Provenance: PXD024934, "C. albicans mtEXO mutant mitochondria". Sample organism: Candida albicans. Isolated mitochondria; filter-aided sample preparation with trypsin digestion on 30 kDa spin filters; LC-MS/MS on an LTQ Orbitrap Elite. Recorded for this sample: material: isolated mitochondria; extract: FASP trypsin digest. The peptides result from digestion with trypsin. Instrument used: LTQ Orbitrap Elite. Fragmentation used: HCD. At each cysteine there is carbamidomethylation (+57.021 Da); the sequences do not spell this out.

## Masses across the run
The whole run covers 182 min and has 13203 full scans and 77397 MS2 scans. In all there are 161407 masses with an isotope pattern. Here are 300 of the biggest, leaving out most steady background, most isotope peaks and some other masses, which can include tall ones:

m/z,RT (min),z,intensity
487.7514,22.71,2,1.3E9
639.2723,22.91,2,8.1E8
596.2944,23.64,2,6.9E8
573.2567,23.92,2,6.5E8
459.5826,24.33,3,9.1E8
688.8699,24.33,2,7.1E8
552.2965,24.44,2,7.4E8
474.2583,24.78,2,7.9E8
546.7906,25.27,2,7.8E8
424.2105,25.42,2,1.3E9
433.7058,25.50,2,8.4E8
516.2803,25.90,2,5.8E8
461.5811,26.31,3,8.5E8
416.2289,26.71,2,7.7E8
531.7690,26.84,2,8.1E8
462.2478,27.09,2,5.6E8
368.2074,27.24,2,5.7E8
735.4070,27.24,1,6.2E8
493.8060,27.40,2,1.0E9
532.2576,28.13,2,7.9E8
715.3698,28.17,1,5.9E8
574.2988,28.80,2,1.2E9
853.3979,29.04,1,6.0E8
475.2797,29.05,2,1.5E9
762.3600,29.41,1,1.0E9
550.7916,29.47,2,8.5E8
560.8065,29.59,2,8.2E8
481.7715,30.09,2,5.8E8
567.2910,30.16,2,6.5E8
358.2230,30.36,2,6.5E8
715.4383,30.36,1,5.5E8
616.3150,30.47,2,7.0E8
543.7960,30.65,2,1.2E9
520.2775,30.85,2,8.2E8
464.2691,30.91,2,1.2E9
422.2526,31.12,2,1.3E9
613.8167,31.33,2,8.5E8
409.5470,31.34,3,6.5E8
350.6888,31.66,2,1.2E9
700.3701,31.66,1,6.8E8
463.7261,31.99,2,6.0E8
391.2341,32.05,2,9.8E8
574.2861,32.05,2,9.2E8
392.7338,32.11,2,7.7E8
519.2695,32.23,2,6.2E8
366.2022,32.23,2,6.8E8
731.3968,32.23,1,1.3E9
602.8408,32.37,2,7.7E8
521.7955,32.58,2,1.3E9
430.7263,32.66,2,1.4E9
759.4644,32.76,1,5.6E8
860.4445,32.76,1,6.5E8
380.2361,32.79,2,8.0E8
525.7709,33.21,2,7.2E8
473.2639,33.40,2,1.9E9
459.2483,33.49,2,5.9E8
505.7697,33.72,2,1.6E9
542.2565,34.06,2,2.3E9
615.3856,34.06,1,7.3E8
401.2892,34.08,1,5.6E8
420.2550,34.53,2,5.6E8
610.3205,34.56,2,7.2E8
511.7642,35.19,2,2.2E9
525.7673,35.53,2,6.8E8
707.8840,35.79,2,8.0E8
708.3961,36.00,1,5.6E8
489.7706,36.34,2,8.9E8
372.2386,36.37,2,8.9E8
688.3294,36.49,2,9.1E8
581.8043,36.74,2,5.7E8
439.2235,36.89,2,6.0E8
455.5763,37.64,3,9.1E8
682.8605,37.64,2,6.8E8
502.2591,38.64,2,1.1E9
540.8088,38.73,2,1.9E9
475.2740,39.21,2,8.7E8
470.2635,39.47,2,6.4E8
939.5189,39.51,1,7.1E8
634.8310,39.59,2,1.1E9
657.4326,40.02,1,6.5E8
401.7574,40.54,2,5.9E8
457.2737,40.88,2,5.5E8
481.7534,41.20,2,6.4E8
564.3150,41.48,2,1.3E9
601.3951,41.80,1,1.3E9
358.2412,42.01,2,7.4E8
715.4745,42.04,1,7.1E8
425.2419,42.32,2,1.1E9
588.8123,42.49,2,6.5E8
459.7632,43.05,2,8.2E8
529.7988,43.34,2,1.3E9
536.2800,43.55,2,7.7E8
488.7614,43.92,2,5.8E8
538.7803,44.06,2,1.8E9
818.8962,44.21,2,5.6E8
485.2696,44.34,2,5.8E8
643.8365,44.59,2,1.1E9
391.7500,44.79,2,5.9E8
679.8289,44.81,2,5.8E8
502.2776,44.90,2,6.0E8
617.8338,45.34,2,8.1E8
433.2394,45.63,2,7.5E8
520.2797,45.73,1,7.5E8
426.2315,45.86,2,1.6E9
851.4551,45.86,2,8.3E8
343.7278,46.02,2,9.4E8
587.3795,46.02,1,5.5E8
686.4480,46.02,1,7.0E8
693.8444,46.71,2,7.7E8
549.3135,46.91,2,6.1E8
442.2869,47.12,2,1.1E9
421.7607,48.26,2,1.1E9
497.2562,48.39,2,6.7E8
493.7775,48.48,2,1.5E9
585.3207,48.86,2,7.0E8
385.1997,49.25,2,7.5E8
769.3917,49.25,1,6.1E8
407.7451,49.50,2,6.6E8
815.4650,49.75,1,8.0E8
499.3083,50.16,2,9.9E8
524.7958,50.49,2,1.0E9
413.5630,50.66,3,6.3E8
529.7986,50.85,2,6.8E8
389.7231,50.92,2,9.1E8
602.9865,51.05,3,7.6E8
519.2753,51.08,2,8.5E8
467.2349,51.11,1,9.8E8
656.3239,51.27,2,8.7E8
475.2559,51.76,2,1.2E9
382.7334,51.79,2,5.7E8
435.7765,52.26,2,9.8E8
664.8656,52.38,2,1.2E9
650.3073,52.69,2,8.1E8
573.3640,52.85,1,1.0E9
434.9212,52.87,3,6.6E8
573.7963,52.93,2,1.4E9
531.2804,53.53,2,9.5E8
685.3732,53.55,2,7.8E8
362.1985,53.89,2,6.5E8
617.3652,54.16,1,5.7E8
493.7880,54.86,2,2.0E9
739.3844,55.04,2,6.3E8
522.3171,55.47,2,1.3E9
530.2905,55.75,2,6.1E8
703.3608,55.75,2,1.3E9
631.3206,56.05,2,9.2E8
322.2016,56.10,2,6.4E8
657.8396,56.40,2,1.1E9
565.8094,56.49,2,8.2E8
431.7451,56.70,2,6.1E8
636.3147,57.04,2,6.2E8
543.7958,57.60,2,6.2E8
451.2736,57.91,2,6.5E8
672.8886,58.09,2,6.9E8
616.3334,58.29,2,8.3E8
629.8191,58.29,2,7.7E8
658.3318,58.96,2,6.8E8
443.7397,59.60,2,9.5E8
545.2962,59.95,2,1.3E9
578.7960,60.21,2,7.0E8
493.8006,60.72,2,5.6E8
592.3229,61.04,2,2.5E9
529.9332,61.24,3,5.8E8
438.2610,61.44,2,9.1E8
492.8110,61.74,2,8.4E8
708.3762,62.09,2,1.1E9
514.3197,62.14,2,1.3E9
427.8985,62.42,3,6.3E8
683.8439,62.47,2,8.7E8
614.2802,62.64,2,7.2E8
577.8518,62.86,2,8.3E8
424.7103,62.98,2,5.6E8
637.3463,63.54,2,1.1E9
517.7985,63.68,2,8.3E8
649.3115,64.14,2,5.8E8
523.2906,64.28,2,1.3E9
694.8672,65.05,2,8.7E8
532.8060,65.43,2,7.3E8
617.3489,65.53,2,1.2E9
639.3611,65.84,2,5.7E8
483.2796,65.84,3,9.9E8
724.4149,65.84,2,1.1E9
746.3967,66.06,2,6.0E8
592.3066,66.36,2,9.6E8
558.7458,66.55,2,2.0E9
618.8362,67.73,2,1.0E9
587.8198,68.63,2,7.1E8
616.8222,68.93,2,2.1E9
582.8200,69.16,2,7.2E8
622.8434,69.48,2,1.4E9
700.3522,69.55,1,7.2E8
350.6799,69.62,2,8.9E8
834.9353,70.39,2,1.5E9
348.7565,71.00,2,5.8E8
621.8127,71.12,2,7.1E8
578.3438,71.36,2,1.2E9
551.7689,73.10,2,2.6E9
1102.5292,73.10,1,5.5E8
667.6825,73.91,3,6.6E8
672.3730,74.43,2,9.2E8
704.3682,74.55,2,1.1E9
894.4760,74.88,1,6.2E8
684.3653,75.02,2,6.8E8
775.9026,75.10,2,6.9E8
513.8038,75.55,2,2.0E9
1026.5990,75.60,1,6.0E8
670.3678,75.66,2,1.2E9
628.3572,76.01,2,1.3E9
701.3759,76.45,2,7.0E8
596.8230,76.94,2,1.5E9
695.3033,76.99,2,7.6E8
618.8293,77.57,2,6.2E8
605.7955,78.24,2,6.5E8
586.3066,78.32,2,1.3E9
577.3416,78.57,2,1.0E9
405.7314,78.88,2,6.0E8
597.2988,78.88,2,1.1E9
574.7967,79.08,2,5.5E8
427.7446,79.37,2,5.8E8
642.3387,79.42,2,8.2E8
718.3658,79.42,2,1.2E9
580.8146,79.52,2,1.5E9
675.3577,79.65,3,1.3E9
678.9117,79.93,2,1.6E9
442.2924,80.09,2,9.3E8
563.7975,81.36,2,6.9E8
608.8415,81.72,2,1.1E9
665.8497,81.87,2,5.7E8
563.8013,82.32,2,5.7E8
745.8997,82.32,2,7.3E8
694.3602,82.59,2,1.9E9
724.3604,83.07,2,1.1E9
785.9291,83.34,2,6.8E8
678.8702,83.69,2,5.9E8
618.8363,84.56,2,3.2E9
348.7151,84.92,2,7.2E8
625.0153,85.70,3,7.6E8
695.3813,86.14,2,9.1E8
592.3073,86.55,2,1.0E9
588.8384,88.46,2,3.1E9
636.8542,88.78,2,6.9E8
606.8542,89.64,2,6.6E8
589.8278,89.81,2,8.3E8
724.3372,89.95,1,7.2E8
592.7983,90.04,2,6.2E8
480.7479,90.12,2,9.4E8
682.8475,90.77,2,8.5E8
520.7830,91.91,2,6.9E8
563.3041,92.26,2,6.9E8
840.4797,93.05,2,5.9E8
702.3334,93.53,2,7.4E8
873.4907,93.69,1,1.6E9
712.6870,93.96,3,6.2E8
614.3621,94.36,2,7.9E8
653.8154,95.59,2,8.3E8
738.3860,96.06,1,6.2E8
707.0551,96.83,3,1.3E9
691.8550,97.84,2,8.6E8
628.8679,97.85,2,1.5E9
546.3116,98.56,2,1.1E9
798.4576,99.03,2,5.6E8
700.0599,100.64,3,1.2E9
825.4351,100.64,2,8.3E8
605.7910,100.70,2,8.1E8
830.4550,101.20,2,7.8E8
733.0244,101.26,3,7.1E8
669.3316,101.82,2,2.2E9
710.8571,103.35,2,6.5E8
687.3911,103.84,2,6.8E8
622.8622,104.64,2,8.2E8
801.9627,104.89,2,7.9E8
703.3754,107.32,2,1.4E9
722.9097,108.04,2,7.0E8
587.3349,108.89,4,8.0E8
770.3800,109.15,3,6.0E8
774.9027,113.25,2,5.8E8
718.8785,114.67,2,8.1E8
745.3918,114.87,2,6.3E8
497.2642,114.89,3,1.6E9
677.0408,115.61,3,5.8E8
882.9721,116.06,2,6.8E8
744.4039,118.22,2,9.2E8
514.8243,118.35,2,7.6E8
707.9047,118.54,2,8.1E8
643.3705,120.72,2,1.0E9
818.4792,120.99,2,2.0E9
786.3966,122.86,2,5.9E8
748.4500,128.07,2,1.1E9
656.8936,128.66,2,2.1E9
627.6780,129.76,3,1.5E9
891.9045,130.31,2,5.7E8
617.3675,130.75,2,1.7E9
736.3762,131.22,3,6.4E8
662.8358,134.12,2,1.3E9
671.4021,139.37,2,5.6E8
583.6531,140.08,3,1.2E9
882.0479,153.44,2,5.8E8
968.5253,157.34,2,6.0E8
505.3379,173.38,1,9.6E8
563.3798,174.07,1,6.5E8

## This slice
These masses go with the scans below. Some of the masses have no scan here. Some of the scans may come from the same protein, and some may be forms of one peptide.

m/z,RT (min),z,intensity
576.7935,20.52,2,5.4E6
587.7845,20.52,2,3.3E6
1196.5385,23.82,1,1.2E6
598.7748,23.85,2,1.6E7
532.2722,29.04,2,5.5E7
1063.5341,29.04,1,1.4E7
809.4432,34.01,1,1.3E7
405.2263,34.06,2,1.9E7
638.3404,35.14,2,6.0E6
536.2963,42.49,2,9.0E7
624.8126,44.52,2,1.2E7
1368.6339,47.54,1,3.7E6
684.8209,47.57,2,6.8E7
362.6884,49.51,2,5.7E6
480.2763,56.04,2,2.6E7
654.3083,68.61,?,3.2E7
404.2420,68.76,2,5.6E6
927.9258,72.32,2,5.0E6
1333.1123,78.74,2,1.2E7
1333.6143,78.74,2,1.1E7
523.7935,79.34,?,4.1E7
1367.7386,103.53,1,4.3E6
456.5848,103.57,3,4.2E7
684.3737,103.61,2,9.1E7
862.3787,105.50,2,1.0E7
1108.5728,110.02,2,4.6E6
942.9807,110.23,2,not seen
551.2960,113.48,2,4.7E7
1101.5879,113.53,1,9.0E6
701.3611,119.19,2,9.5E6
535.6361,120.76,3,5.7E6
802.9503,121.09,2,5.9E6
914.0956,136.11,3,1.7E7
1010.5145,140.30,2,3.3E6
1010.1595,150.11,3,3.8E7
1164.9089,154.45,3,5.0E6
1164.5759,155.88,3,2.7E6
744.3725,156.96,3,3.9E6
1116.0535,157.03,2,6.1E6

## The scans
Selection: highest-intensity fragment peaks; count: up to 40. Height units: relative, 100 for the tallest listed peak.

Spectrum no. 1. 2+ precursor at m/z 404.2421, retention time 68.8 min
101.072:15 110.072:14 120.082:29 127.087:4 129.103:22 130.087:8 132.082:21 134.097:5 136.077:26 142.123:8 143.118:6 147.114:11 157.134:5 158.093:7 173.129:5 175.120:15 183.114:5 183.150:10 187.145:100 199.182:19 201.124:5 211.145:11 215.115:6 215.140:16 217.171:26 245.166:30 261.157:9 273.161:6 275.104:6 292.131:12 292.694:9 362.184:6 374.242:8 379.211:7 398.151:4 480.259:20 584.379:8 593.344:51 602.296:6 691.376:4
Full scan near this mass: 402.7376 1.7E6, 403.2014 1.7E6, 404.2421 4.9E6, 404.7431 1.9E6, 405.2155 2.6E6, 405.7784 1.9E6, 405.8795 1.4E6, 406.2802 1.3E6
Peptide: TILTFGR
Estimated confidence: high
Source protein: Lhp1p (LHP1, A0A1D8PE36)
Peaks accounted for: Imm-F at 120.082 | y1-NH3 at 158.093 | y1 at 175.120 | a2 at 187.145 | y2-NH3 at 215.115 | b2 at 215.140 | y3-NH3 at 362.184 | y3 at 379.211 | y4 at 480.259 | y5 at 593.344

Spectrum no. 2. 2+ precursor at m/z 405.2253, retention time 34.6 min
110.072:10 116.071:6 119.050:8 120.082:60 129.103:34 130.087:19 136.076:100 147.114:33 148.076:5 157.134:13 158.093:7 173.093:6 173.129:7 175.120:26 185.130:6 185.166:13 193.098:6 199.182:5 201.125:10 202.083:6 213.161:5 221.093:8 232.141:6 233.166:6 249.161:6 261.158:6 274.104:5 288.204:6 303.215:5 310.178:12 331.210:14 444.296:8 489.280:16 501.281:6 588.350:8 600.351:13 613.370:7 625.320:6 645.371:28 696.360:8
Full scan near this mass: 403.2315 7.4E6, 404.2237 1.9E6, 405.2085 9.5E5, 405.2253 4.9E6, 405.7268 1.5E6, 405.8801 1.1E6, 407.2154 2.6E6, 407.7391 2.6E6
Peptide: LASDIYK
Estimated confidence: fairly high
Source protein: Mitochondrial thiamine pyrophosphate carrier 1 (MRS4, Q5A2T7)
Peaks accounted for: y1-H2O at 129.103 | y1-NH3 at 130.087 | Imm-Y at 136.076 | y1 at 147.114 | a2 at 157.134 | b2 at 185.130 | int. ASD at 274.104 | y2 at 310.178 | y5 at 625.320 | y6 at 696.360

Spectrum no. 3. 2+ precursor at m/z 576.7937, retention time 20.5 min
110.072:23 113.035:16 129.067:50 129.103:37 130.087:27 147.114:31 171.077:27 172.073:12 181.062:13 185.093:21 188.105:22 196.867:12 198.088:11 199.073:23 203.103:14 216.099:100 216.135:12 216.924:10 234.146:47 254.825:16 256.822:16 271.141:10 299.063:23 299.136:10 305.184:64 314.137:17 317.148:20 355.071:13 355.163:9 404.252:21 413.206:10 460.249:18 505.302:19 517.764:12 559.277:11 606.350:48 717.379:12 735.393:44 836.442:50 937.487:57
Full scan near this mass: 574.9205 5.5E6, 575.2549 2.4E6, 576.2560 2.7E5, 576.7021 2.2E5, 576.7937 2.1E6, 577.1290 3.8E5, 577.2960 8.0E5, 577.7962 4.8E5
Peptide: TNTTETTVASK
Estimated confidence: high
Source protein: Dolichyl-diphosphooligosaccharide--protein glycosyltransferase 4 kDa subunit (OST4, Q9P838)
Peaks accounted for: y1-H2O at 129.103 | y1-NH3 at 130.087 | y1 at 147.114 | int. TT-H2O at 185.093 | a2 at 188.105 | b2-H2O at 198.088 | b2-NH3 at 199.073 | int. TT at 203.103 | b2 at 216.099 | y2-H2O at 216.135 | y2 at 234.146 | b3-H2O at 299.136 | y3 at 305.184 | b3 at 317.148 | y4 at 404.252 | y9-H2O 2+ at 460.249 | y5 at 505.302 | y6 at 606.350 | y7-H2O at 717.379 | y7 at 735.393 | y8 at 836.442 | y9 at 937.487

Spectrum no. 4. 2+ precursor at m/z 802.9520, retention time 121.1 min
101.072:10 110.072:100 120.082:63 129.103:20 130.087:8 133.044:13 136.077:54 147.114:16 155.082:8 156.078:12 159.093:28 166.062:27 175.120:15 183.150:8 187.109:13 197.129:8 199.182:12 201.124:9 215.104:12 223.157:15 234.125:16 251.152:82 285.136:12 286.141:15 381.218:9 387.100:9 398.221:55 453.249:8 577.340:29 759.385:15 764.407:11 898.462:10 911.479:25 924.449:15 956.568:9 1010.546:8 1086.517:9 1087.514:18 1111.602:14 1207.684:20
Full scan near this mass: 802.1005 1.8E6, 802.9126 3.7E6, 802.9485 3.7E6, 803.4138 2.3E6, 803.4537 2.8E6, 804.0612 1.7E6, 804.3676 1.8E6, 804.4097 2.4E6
Peptide: IHFPLVSYAPVFSK
Estimated confidence: fairly high
Source protein: Tubulin alpha chain (TUB1, P87066)
Peaks accounted for: Imm-H at 110.072 | Imm-F at 120.082 | y1-H2O at 129.103 | y1-NH3 at 130.087 | Imm-Y at 136.077 | y1 at 147.114 | int. VS at 187.109 | int. PV at 197.129 | a2 at 223.157 | b2 at 251.152 | int. HF at 285.136 | y3 at 381.218 | b3 at 398.221 | y5 at 577.340 | y8 at 898.462 | b9-H2O at 1010.546 | y11 at 1207.684

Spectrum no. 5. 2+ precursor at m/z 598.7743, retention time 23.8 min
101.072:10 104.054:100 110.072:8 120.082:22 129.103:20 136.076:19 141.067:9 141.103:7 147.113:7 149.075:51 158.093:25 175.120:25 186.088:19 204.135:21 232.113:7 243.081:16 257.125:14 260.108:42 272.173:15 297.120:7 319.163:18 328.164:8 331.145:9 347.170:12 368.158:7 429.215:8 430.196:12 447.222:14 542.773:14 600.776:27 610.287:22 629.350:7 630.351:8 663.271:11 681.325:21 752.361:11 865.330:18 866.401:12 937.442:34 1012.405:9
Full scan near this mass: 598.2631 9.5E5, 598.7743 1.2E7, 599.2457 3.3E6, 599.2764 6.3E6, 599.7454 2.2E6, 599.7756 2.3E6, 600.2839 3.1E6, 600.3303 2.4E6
Peptide: MQANAAYQDGK
Estimated confidence: high
Source protein: Mitochondrial thiamine pyrophosphate carrier 1 (MRS4, Q5A2T7)
Peaks accounted for: Imm-Q at 101.072 | Imm-M at 104.054 | y1-H2O at 129.103 | Imm-Y at 136.076 | y1 at 147.113 | int. AN-CO at 158.093 | int. AN at 186.088 | y2 at 204.135 | a2 at 232.113 | b2-NH3 at 243.081 | int. ANA at 257.125 | b2 at 260.108 | y3 at 319.163 | int. ANAA at 328.164 | b3 at 331.145 | y4-H2O at 429.215 | y4-NH3 at 430.196 | y4 at 447.222 | y5 at 610.287 | y6 at 681.325 | y7 at 752.361 | y8 at 866.401 | y9 at 937.442

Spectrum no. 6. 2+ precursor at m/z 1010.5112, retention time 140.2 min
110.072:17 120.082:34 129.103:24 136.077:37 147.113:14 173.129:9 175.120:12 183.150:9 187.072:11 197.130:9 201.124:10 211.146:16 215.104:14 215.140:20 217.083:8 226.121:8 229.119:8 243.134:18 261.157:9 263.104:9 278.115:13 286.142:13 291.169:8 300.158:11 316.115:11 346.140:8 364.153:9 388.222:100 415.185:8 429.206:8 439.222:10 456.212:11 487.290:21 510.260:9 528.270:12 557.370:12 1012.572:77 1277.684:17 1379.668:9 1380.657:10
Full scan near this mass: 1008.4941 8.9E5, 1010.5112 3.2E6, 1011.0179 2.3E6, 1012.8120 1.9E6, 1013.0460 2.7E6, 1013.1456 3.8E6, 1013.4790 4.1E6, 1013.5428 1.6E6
Peptide: ELVDAIADSFNCVVVPGSK
Estimated confidence: fairly high
Source protein: Probable metalloprotease ARX1 (ARX1, Q5AI37)
Peaks accounted for: Imm-F at 120.082 | y1-H2O at 129.103 | y1 at 147.113 | a2 at 215.140 | b2 at 243.134 | int. VDA at 286.142 | y3 at 291.169 | int. DAI at 300.158 | y4 at 388.222 | b4-H2O at 439.222 | y5 at 487.290 | b5-H2O at 510.260 | b5 at 528.270 | y13 at 1379.668

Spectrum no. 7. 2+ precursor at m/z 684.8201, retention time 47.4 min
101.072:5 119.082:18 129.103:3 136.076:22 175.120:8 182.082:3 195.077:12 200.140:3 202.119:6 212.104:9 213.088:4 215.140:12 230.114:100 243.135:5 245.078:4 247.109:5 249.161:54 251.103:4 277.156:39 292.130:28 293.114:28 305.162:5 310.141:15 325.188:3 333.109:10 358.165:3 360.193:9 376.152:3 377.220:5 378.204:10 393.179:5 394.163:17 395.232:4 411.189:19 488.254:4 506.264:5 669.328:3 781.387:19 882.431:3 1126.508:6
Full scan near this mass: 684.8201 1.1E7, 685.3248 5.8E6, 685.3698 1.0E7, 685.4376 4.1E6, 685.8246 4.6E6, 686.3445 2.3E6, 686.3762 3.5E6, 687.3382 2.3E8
Peptide: LEDETPSSSFTR
Estimated confidence: fairly high
Source protein: Dolichyl-diphosphooligosaccharide--protein glycosyltransferase 4 kDa subunit (OST4, Q9P838)
Peaks accounted for: y1 at 175.120 | a2 at 215.140 | b2 at 243.135 | b3 at 358.165 | y7 at 781.387 | y8 at 882.431 | y10 at 1126.508

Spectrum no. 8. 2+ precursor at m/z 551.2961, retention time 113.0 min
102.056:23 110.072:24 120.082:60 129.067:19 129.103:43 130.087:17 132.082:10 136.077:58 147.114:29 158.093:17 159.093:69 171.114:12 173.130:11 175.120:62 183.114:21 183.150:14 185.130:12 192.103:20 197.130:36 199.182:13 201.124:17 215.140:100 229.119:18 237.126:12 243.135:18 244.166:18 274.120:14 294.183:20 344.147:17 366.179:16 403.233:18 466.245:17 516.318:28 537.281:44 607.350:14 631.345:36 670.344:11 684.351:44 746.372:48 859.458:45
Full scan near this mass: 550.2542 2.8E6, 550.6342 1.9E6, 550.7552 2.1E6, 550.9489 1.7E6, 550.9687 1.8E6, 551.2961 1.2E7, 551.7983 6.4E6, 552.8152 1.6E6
Peptide: EILDDILDR
Estimated confidence: high
Source protein: Tubulin alpha chain (TUB1, P87066)
Peaks accounted for: a1 at 102.056 | y1-NH3 at 158.093 | y1 at 175.120 | a2 at 215.140 | b2 at 243.135 | int. LDD at 344.147 | y3 at 403.233 | y4 at 516.318 | y5 at 631.345 | y6 at 746.372 | y7 at 859.458

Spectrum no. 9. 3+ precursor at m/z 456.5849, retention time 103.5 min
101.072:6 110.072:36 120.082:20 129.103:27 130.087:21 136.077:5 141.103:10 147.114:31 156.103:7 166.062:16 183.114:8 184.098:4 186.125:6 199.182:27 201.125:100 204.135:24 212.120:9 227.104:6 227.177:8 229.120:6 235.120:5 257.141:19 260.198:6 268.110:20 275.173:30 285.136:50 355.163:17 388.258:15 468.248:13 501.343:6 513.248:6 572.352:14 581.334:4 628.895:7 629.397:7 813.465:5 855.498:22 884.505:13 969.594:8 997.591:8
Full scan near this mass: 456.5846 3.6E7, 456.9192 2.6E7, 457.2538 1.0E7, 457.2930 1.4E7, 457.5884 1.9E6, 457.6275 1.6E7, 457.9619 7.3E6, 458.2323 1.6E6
Peptide: DLFHPEQLIAGK
Estimated confidence: high
Source protein: Tubulin alpha chain (TUB1, P87066)
Peaks accounted for: Imm-Q at 101.072 | Imm-H at 110.072 | Imm-F at 120.082 | y1-H2O at 129.103 | y1-NH3 at 130.087 | y1 at 147.114 | y2-H2O at 186.125 | int. LI-CO at 199.182 | a2 at 201.125 | y2 at 204.135 | int. PE at 227.104 | int. LI at 227.177 | b2 at 229.120 | int. HP at 235.120 | int. FH-CO at 257.141 | y3 at 275.173 | int. FH at 285.136 | int. PEQ at 355.163 | y4 at 388.258 | int. PEQL at 468.248 | y5 at 501.343 | b4 at 513.248 | int. PEQLI at 581.334 | y6 at 629.397 | y8 at 855.498

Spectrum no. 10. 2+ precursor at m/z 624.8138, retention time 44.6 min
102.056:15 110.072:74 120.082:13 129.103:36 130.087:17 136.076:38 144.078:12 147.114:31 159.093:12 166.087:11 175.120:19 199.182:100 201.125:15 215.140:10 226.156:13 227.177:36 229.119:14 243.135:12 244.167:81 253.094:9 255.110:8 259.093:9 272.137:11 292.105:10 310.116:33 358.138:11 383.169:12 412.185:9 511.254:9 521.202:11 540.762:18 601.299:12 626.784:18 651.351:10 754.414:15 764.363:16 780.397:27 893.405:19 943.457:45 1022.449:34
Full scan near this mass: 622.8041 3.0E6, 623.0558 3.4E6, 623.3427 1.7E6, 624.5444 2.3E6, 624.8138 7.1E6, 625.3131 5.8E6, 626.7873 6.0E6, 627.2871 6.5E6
Peptide: LLEEYNQDPK
Estimated confidence: high
Source protein: Carbonic anhydrase (NCE103, Q5AJ71)
Peaks accounted for: Imm-E at 102.056 | y1-H2O at 129.103 | y1-NH3 at 130.087 | Imm-Y at 136.076 | y1 at 147.114 | a2 at 199.182 | int. LE-CO at 215.140 | y2-H2O at 226.156 | b2 at 227.177 | int. LE at 243.135 | y2 at 244.167 | int. EE at 259.093 | int. NQD at 358.138 | int. YNQD at 521.202 | y5 at 601.299 | y6 at 764.363 | y7 at 893.405 | y8 at 1022.449

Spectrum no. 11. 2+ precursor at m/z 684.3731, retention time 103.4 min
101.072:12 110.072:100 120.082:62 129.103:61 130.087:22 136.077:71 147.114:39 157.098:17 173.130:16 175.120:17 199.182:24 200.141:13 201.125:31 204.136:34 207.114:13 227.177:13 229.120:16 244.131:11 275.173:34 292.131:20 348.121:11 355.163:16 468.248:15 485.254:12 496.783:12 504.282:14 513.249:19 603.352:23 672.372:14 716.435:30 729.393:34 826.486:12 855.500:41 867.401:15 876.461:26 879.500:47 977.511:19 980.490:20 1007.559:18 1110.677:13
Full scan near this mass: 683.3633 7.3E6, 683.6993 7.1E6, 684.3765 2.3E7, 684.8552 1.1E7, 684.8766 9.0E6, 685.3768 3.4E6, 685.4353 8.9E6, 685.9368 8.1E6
Same neutral mass as scan 9, at another charge and at about the same time. Shared peaks include that scan's b2, b4, y1, y2, y3 and y8.
Peptide: DLFHPEQLIAGK
Estimated confidence: high
Source protein: Tubulin alpha chain (TUB1, P87066)
Peaks accounted for: Imm-Q at 101.072 | Imm-H at 110.072 | Imm-F at 120.082 | y1-H2O at 129.103 | y1-NH3 at 130.087 | y1 at 147.114 | int. LI-CO at 199.182 | a2 at 201.125 | y2 at 204.136 | int. LI at 227.177 | b2 at 229.120 | y3 at 275.173 | int. PEQ at 355.163 | int. PEQL at 468.248 | a4 at 485.254 | y9 2+ at 496.783 | b4 at 513.249 | y8 at 855.500 | b7 at 867.401 | b8 at 980.490

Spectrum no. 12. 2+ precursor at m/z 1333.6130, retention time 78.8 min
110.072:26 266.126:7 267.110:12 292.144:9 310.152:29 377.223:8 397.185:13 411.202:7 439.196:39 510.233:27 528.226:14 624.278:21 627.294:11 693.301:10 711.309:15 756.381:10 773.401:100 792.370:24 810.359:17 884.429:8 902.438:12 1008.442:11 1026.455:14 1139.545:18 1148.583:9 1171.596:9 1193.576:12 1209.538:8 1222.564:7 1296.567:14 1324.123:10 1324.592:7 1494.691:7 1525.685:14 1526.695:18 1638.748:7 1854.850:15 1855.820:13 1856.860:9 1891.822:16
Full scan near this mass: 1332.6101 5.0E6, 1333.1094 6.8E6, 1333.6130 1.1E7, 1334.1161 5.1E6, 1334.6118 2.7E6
Peptide: ATHEANSVSEITQSCFEPGNQMVK at M+2
Estimated confidence: high
Source protein: Tubulin alpha chain (TUB1, P87066)
Peaks accounted for: Imm-H at 110.072 | int. HE at 267.110 | b3-H2O at 292.144 | b3 at 310.152 | y3 at 377.223 | int. PGNQ at 397.185 | a4 at 411.202 | b4 at 439.196 | b5 at 510.233 | int. PGNQM at 528.226 | b6 at 624.278 | int. PGNQMV at 627.294 | b7-H2O at 693.301 | b7 at 711.309 | y7-NH3 at 756.381 | y7 at 773.401 | b8-H2O at 792.370 | y8-H2O at 884.429 | y8 at 902.438 | b10-H2O at 1008.442 | b10 at 1026.455 | b11 at 1139.545 | y10 at 1209.538 | b12-H2O at 1222.564 | y11 at 1296.567 | y13 at 1525.685 | y13 iso1 at 1526.695 | y16 at 1854.850 | b17 at 1891.822

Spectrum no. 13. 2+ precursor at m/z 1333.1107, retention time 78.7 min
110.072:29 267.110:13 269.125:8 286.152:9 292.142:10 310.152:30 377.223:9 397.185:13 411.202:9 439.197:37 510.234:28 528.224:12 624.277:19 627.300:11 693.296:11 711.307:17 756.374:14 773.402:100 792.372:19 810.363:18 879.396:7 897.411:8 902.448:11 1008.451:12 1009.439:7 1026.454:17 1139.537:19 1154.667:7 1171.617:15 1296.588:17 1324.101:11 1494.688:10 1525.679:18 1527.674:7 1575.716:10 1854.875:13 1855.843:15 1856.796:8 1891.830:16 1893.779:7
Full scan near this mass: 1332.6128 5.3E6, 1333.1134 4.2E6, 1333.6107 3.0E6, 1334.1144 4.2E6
Peptide: ATHEANSVSEITQSCFEPGNQMVK at M+1
Estimated confidence: high
Source protein: Tubulin alpha chain (TUB1, P87066)
Peaks accounted for: Imm-H at 110.072 | int. HE at 267.110 | int. PGN at 269.125 | b3-H2O at 292.142 | b3 at 310.152 | y3 at 377.223 | int. PGNQ at 397.185 | a4 at 411.202 | b4 at 439.197 | b5 at 510.234 | int. PGNQM at 528.224 | b6 at 624.277 | int. PGNQMV at 627.300 | b7-H2O at 693.296 | b7 at 711.307 | y7-NH3 at 756.374 | y7 at 773.402 | b8-H2O at 792.372 | b9-H2O at 879.396 | b9 at 897.411 | y8 at 902.448 | b10-H2O at 1008.451 | b10-NH3 at 1009.439 | b10 at 1026.454 | b11 at 1139.537 | y11 at 1296.588 | parent-NH3 2+ at 1324.101 | y13 at 1525.679 | b17 at 1891.830

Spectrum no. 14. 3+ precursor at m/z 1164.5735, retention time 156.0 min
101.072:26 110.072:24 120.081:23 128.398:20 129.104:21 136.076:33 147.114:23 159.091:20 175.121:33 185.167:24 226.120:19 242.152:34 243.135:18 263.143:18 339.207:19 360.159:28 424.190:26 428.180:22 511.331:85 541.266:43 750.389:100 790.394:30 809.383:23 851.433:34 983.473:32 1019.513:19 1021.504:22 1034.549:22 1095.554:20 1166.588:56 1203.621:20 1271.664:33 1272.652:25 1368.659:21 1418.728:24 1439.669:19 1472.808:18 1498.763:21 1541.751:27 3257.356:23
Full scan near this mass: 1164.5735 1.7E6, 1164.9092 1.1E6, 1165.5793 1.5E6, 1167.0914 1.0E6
Peptide: IVTDENHPLIASCAGITGTTASDALMTPFDMLK at M+1
Estimated confidence: fairly high
Source protein: Mitochondrial thiamine pyrophosphate carrier 1 (MRS4, Q5A2T7)
Peaks accounted for: Imm-H at 110.072 | Imm-F at 120.081 | y1-H2O at 129.104 | y1 at 147.114 | a2 at 185.167 | int. AGI at 242.152 | int. DML at 360.159 | y6 at 750.389 | b7 at 809.383 | y7 at 851.433 | b9 at 1019.513 | y9 at 1095.554 | y10 at 1166.588 | b11 at 1203.621 | b12-H2O at 1272.652 | y12 at 1368.659 | y13 at 1439.669 | b30-H2O 2+ at 1541.751

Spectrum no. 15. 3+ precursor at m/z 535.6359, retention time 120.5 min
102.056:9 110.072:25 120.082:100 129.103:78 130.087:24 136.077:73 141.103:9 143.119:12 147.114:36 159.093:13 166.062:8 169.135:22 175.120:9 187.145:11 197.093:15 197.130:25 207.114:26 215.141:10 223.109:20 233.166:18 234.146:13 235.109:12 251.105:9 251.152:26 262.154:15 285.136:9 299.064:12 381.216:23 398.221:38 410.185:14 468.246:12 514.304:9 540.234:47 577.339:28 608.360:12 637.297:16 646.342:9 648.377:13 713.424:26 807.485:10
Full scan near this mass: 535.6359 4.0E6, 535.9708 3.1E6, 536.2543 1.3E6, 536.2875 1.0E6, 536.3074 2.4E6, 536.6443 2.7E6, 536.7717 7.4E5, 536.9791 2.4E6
Same neutral mass as scan 4, at another charge. Recurring here: that scan's b2, b3, y1, y3 and y5.
Peptide: IHFPLVSYAPVFSK
Estimated confidence: high
Source protein: Tubulin alpha chain (TUB1, P87066)
Peaks accounted for: Imm-H at 110.072 | Imm-F at 120.082 | y1-H2O at 129.103 | y1-NH3 at 130.087 | Imm-Y at 136.077 | y1 at 147.114 | int. PV-CO at 169.135 | int. PV at 197.130 | int. YA-CO at 207.114 | int. SY-CO at 223.109 | y2 at 234.146 | int. YA at 235.109 | int. SY at 251.105 | b2 at 251.152 | int. HF at 285.136 | y3 at 381.216 | b3 at 398.221 | y5 at 577.339 | b5 at 608.360 | y6 at 648.377

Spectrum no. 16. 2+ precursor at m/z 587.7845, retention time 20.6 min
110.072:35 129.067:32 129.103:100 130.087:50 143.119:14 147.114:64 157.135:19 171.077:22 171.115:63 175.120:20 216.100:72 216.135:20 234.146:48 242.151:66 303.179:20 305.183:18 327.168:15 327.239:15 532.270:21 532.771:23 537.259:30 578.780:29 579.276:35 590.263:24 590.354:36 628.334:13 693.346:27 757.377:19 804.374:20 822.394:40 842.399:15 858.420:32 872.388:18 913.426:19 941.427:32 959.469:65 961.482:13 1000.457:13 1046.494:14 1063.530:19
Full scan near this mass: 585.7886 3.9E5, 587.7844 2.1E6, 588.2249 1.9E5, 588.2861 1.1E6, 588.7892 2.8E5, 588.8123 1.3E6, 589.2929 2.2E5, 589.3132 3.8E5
Compared with scan 3, the neutral mass is about 21.98 Da heavier. Recurring here: that scan's b2, y1, y2 and y3. Moved by the same mass: that scan's y7 to 757.377, y8 to 858.420, y9 to 959.469.
Peptide: TNTTETTVASK and a sodium ion in place of a proton (+21.982 Da), position not fixed by the fragments
Estimated confidence: fairly high
Source protein: Dolichyl-diphosphooligosaccharide--protein glycosyltransferase 4 kDa subunit (OST4, Q9P838)
Peaks accounted for: y1-H2O at 129.103 | y1-NH3 at 130.087 | int. VA-CO at 143.119 | y1 at 147.114 | int. VA at 171.115 | b2 at 216.100 | y2-H2O at 216.135 | y2 at 234.146 | y3 at 305.183 | y10 2+ at 537.259 | parent-H2O 2+ at 578.780 | parent-NH3 2+ at 579.276 | y7 at 757.377 | y8 at 858.420 | a9 at 913.426 | b9 at 941.427 | y9 at 959.469

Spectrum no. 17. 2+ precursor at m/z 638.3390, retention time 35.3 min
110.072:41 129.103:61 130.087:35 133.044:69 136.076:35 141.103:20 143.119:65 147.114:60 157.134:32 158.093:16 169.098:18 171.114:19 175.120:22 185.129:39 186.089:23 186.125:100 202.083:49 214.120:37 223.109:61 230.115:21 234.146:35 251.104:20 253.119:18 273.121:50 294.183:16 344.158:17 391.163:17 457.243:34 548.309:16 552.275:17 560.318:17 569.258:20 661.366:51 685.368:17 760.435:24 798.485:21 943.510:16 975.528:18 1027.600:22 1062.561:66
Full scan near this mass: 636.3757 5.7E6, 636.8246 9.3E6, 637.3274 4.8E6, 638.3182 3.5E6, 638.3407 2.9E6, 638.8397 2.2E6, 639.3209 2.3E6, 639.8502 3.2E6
Peptide: NVSNTVTGSQIR
Estimated confidence: high
Source protein: Probable metalloprotease ARX1 (ARX1, Q5AI37)
Peaks accounted for: y1-NH3 at 158.093 | y1 at 175.120 | a2 at 186.125 | b2 at 214.120 | int. GSQ at 273.121 | y5 at 560.318 | y6 at 661.366 | y7 at 760.435 | y9 at 975.528 | y10 at 1062.561

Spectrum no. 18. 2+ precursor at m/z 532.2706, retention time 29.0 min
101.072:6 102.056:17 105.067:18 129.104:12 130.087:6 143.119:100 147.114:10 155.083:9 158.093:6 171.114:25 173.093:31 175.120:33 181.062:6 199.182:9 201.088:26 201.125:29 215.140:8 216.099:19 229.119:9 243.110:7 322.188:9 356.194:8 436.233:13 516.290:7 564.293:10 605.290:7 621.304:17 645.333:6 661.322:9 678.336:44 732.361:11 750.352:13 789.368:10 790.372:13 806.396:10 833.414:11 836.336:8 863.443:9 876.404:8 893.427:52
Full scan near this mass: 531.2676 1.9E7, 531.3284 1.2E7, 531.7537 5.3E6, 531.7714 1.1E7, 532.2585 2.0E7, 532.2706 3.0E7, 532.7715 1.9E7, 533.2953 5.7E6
Peptide: GISQNQNFR
Estimated confidence: high
Source protein: Mitochondrial thiamine pyrophosphate carrier 1 (MRS4, Q5A2T7)
Peaks accounted for: Imm-Q at 101.072 | a2 at 143.119 | y1-NH3 at 158.093 | b2 at 171.114 | y1 at 175.120 | int. IS at 201.125 | int. SQ at 216.099 | int. QN at 243.110 | y2 at 322.188 | y3 at 436.233 | y4 at 564.293 | y5 at 678.336 | y6-NH3 at 789.368 | y6 at 806.396 | y7-NH3 at 876.404 | y7 at 893.427

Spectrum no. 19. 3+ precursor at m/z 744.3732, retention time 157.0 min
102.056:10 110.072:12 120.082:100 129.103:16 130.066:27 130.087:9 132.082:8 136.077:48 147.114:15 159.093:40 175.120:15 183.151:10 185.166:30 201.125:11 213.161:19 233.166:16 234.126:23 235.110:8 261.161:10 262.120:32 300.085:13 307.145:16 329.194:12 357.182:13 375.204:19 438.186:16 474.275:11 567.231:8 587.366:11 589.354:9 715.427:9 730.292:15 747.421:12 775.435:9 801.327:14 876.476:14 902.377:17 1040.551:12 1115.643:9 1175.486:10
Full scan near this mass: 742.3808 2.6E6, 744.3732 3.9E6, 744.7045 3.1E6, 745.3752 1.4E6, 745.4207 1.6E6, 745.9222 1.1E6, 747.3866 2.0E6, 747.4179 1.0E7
Peptide: VIFNIPSTAISWTAYEMCK
Estimated confidence: high
Source protein: Mitochondrial thiamine pyrophosphate carrier 1 (MRS4, Q5A2T7)
Peaks accounted for: Imm-E at 102.056 | Imm-F at 120.082 | y1-H2O at 129.103 | y1-NH3 at 130.087 | Imm-Y at 136.077 | y1 at 147.114 | Imm-W at 159.093 | a2 at 185.166 | int. IS at 201.125 | b2 at 213.161 | int. IF-CO at 233.166 | int. FN-CO at 234.126 | int. AY at 235.110 | int. IF at 261.161 | int. FN at 262.120 | y2 at 307.145 | int. PSTA at 357.182 | int. IFN at 375.204 | y3 at 438.186 | b4 at 474.275 | y4 at 567.231 | b5 at 587.366 | y5 at 730.292 | y6 at 801.327 | y7 at 902.377 | y9 at 1175.486

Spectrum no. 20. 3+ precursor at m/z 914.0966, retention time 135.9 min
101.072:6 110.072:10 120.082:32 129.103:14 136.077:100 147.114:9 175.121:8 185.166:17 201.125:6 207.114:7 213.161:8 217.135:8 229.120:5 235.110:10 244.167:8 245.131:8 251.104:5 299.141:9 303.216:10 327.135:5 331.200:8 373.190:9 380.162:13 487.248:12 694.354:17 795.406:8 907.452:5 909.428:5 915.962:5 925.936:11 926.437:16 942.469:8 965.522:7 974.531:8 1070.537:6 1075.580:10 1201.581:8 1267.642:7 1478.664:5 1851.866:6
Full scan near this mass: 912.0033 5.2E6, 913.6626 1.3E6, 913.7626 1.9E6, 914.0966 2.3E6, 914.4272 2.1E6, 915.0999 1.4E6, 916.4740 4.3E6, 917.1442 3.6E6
Peptide: unassigned

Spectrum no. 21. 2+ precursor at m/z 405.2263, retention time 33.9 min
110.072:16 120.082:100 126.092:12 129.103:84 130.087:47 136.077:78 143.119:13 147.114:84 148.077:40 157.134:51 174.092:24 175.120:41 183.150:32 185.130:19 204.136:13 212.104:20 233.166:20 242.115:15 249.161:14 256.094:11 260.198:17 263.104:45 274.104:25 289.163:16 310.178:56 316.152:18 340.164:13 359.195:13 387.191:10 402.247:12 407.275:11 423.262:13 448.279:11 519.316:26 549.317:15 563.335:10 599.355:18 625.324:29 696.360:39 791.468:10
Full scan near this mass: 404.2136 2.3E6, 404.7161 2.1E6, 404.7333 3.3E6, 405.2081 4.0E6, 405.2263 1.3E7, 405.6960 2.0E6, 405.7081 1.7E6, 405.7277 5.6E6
The same precursor as scan 2. Recurring here: that scan's b2, y1, y2, y5 and y6.
Peptide: LASDIYK
Estimated confidence: high
Source protein: Mitochondrial thiamine pyrophosphate carrier 1 (MRS4, Q5A2T7)
Peaks accounted for: y1-H2O at 129.103 | y1-NH3 at 130.087 | Imm-Y at 136.077 | y1 at 147.114 | a2 at 157.134 | b2 at 185.130 | int. ASD-H2O at 256.094 | int. ASD at 274.104 | y2 at 310.178 | int. SDI at 316.152 | a4 at 359.195 | b4 at 387.191 | y3 at 423.262 | y5 at 625.324 | y6 at 696.360

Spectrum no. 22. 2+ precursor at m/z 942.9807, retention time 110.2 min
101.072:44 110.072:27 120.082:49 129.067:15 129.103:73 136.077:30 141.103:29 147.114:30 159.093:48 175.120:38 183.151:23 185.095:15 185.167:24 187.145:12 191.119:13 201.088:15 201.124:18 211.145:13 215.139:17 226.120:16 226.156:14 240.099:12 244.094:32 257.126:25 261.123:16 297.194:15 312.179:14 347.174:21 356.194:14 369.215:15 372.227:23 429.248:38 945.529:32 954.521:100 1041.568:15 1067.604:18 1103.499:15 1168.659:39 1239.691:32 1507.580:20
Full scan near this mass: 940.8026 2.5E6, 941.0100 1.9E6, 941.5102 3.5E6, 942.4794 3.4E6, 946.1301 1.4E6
Peptide: AGDQCLATLPGEIFVHR at M+1
Estimated confidence: high
Source protein: Carbonic anhydrase (NCE103, Q5AJ71)
Peaks accounted for: a2 at 101.072 | Imm-H at 110.072 | Imm-F at 120.082 | b2 at 129.067 | y1 at 175.120 | b3 at 244.094 | y2 at 312.179 | int. TLPG at 369.215 | y8 at 954.521 | y9 at 1067.604 | y10 at 1168.659 | y11 at 1239.691

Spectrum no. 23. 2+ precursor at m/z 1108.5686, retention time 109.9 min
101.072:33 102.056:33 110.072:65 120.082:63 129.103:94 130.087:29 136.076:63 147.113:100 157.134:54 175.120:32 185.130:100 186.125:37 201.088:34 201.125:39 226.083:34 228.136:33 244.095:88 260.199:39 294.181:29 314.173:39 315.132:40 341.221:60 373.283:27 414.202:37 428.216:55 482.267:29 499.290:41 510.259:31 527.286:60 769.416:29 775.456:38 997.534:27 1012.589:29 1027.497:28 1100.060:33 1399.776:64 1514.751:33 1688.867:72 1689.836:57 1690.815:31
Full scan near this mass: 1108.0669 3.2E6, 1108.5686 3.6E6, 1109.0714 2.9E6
Peptide: no reliable match

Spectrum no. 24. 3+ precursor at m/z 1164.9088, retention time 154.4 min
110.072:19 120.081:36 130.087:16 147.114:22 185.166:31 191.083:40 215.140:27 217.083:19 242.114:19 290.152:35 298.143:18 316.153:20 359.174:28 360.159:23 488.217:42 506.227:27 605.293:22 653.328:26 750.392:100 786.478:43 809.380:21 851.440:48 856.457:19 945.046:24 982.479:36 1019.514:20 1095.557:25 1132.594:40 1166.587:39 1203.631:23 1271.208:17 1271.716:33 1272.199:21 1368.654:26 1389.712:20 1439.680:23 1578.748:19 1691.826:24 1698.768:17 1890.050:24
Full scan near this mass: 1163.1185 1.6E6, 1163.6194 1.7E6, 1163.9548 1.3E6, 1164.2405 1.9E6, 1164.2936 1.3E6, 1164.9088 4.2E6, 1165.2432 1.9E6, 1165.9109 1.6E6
Peptide: IVTDENHPLIASCAGITGTTASDALMTPFDMLK at M+2
Estimated confidence: fairly high
Source protein: Mitochondrial thiamine pyrophosphate carrier 1 (MRS4, Q5A2T7)
Peaks accounted for: Imm-H at 110.072 | Imm-F at 120.081 | y1-NH3 at 130.087 | y1 at 147.114 | a2 at 185.166 | int. IT at 215.140 | int. TD at 217.083 | int. DML at 360.159 | y5 at 653.328 | y6 at 750.392 | b7 at 809.380 | y7 at 851.440 | y8 at 982.479 | b9 at 1019.514 | y9 at 1095.557 | b10 at 1132.594 | y10 at 1166.587 | b11 at 1203.631 | y12 at 1368.654 | y13 at 1439.680 | b15 at 1578.748 | b16 at 1691.826

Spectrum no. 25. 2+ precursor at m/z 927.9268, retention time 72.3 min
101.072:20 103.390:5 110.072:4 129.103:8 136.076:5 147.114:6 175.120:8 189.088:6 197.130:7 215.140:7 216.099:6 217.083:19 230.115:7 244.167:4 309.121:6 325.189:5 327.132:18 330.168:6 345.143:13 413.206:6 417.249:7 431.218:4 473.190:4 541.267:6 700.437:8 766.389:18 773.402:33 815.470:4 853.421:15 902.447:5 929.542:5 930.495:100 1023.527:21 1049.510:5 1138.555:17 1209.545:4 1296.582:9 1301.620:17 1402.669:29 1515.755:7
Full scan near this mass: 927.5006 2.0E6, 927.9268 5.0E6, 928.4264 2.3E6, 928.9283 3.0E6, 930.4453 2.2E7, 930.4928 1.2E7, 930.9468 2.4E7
Peptide: SEITQSCFEPGNQMVK
Estimated confidence: high
Source protein: Tubulin alpha chain (TUB1, P87066)
Peaks accounted for: Imm-Q at 101.072 | y1-H2O at 129.103 | y1 at 147.114 | a2 at 189.088 | b2 at 217.083 | b3 at 330.168 | b4-H2O at 413.206 | b4 at 431.218 | b5-H2O at 541.267 | y7 at 773.402 | y8 at 902.447 | y9 at 1049.510 | y10 at 1209.545 | y11 at 1296.582

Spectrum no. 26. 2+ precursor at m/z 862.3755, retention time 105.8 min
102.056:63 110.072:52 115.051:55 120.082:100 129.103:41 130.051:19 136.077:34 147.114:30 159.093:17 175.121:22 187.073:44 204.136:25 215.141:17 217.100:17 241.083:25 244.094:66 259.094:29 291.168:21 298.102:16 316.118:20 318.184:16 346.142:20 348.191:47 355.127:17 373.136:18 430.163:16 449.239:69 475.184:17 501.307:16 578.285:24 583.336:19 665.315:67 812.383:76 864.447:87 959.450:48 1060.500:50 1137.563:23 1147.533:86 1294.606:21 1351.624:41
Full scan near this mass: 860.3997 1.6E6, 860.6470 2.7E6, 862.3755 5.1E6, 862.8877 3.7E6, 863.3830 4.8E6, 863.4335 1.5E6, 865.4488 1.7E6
Peptide: GGEEGFSTFFSETGSGK
Estimated confidence: fairly high
Source protein: Tubulin alpha chain (TUB1, P87066)
Peaks accounted for: Imm-E at 102.056 | b2 at 115.051 | Imm-F at 120.082 | y1-H2O at 129.103 | y1 at 147.114 | int. GE at 187.073 | y2 at 204.136 | int. EE-H2O at 241.083 | b3 at 244.094 | int. EE at 259.094 | y3 at 291.168 | int. GEE at 316.118 | y4 at 348.191 | b4-H2O at 355.127 | b4 at 373.136 | b5 at 430.163 | y5 at 449.239 | y6 at 578.285 | y7 at 665.315 | y8 at 812.383 | y9 at 959.450 | y10 at 1060.500 | y11 at 1147.533 | y12 at 1294.606 | y13 at 1351.624

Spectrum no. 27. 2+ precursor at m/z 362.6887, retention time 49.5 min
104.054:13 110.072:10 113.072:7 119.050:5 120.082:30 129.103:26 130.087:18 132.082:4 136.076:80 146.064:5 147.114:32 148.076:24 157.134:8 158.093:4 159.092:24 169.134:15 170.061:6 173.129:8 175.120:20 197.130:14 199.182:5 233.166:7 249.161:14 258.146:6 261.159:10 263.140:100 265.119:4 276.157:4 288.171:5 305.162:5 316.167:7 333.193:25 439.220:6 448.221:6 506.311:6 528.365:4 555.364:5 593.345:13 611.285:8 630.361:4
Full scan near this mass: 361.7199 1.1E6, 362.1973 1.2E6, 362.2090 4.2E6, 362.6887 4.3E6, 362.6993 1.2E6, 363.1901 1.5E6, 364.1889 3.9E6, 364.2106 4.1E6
Peptide: none found

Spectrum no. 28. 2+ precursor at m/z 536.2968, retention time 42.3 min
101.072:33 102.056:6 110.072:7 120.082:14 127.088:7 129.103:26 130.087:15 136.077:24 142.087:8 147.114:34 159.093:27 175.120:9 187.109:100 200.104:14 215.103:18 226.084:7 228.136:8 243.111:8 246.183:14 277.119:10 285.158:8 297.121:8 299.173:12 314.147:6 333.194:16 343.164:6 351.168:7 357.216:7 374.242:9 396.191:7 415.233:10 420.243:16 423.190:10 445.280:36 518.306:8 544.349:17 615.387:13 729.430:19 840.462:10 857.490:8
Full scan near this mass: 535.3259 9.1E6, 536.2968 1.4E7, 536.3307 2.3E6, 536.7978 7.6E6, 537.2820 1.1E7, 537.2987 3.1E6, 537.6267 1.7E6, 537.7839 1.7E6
Peptide: DVQNAVAQVK
Estimated confidence: high
Source protein: Tubulin alpha chain (TUB1, P87066)
Peaks accounted for: Imm-Q at 101.072 | y1-H2O at 129.103 | y1-NH3 at 130.087 | y1 at 147.114 | a2 at 187.109 | int. AQ at 200.104 | b2 at 215.103 | int. VQ at 228.136 | int. QN at 243.111 | y2 at 246.183 | int. NAV at 285.158 | int. VAQ at 299.173 | int. QNA at 314.147 | b3 at 343.164 | y3-NH3 at 357.216 | y3 at 374.242 | y4 at 445.280 | y5 at 544.349 | y6 at 615.387 | y7 at 729.430 | y8-NH3 at 840.462 | y8 at 857.490

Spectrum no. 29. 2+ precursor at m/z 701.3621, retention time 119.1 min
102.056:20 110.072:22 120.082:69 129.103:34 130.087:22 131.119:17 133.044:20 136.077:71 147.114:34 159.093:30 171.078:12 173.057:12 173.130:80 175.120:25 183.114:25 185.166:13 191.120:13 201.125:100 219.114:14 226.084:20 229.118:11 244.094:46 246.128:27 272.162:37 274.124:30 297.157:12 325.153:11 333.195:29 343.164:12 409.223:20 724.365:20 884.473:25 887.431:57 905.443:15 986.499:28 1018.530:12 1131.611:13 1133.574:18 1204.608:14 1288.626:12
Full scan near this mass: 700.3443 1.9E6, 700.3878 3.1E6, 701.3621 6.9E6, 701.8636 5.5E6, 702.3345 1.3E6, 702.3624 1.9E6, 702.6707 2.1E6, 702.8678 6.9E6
Peptide: ISSTEGFYALWK
Estimated confidence: fairly high
Source protein: Mitochondrial thiamine pyrophosphate carrier 1 (MRS4, Q5A2T7)
Peaks accounted for: Imm-E at 102.056 | Imm-F at 120.082 | y1-H2O at 129.103 | y1-NH3 at 130.087 | Imm-Y at 136.077 | y1 at 147.114 | Imm-W at 159.093 | a2 at 173.130 | b2-H2O at 183.114 | b2 at 201.125 | y2 at 333.195 | y7 at 884.473 | y11 at 1288.626

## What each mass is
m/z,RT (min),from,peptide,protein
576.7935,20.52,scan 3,TNTTETTVASK,OST4
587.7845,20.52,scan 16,TNTTETTVASK with a sodium ion in place of a proton (+21.982 Da) (unlocalised),OST4
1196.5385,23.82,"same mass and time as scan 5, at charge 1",MQANAAYQDGK,MRS4
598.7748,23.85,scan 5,MQANAAYQDGK,MRS4
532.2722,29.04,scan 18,GISQNQNFR,MRS4
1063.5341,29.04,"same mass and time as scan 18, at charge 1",GISQNQNFR,MRS4
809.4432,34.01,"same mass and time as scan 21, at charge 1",LASDIYK,MRS4
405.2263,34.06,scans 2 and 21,LASDIYK,MRS4
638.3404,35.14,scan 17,NVSNTVTGSQIR,ARX1
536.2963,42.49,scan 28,DVQNAVAQVK,TUB1
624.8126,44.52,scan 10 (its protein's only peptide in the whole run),LLEEYNQDPK,NCE103 (rests on one peptide)
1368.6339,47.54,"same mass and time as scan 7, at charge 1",LEDETPSSSFTR,OST4
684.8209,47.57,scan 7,LEDETPSSSFTR,OST4
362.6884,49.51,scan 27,no label,-
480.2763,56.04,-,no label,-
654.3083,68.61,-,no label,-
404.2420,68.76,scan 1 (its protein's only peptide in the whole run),TILTFGR,LHP1 (rests on one peptide)
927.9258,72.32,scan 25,SEITQSCFEPGNQMVK,TUB1
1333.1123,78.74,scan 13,ATHEANSVSEITQSCFEPGNQMVK at M+1,TUB1
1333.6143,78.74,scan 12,ATHEANSVSEITQSCFEPGNQMVK at M+2,TUB1
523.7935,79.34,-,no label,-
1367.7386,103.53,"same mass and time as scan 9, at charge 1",DLFHPEQLIAGK,TUB1
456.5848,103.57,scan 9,DLFHPEQLIAGK,TUB1
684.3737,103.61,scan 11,DLFHPEQLIAGK,TUB1
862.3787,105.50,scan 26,GGEEGFSTFFSETGSGK,TUB1
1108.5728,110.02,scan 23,no label,-
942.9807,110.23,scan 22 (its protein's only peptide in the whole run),AGDQCLATLPGEIFVHR at M+1,NCE103 (rests on one peptide)
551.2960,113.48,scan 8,EILDDILDR,TUB1
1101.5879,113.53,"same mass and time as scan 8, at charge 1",EILDDILDR,TUB1
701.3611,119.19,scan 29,ISSTEGFYALWK,MRS4
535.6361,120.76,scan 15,IHFPLVSYAPVFSK,TUB1
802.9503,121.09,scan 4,IHFPLVSYAPVFSK,TUB1
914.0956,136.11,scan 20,no label,-
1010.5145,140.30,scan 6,ELVDAIADSFNCVVVPGSK,ARX1
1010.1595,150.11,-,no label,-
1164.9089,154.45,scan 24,IVTDENHPLIASCAGITGTTASDALMTPFDMLK at M+2,MRS4
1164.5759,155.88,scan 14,IVTDENHPLIASCAGITGTTASDALMTPFDMLK at M+1,MRS4
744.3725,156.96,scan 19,VIFNIPSTAISWTAYEMCK,MRS4
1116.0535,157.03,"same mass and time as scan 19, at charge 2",VIFNIPSTAISWTAYEMCK,MRS4

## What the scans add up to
- Scans 2, 5, 14, 18, 19, 21, 24 and 29: 6 peptides of Mitochondrial thiamine pyrophosphate carrier 1 (MRS4, Q5A2T7). These scans cover residues 74-85, 125-157, 160-170, 179-185, 261-269 and 298-316 of its 325 residues.
- Scans 3, 7 and 16: 2 peptides of Dolichyl-diphosphooligosaccharide--protein glycosyltransferase 4 kDa subunit (OST4, Q9P838). These scans cover residues 35-57 of its 60 residues.
- Scans 4, 8, 9, 11, 12, 13, 15, 25, 26 and 28: 7 peptides of Tubulin alpha chain (TUB1, P87066). These scans cover residues 45-61, 86-97, 114-122, 266-279, 282-305 and 328-337 of its 448 residues.
- Scans 6 and 17: 2 peptides of Probable metalloprotease ARX1 (ARX1, Q5AI37). These scans cover residues 192-222 of its 564 residues.
- Scans 10 and 22: 2 peptides of Carbonic anhydrase (NCE103, Q5AJ71). These scans cover residues 111-127 and 197-206 of its 281 residues.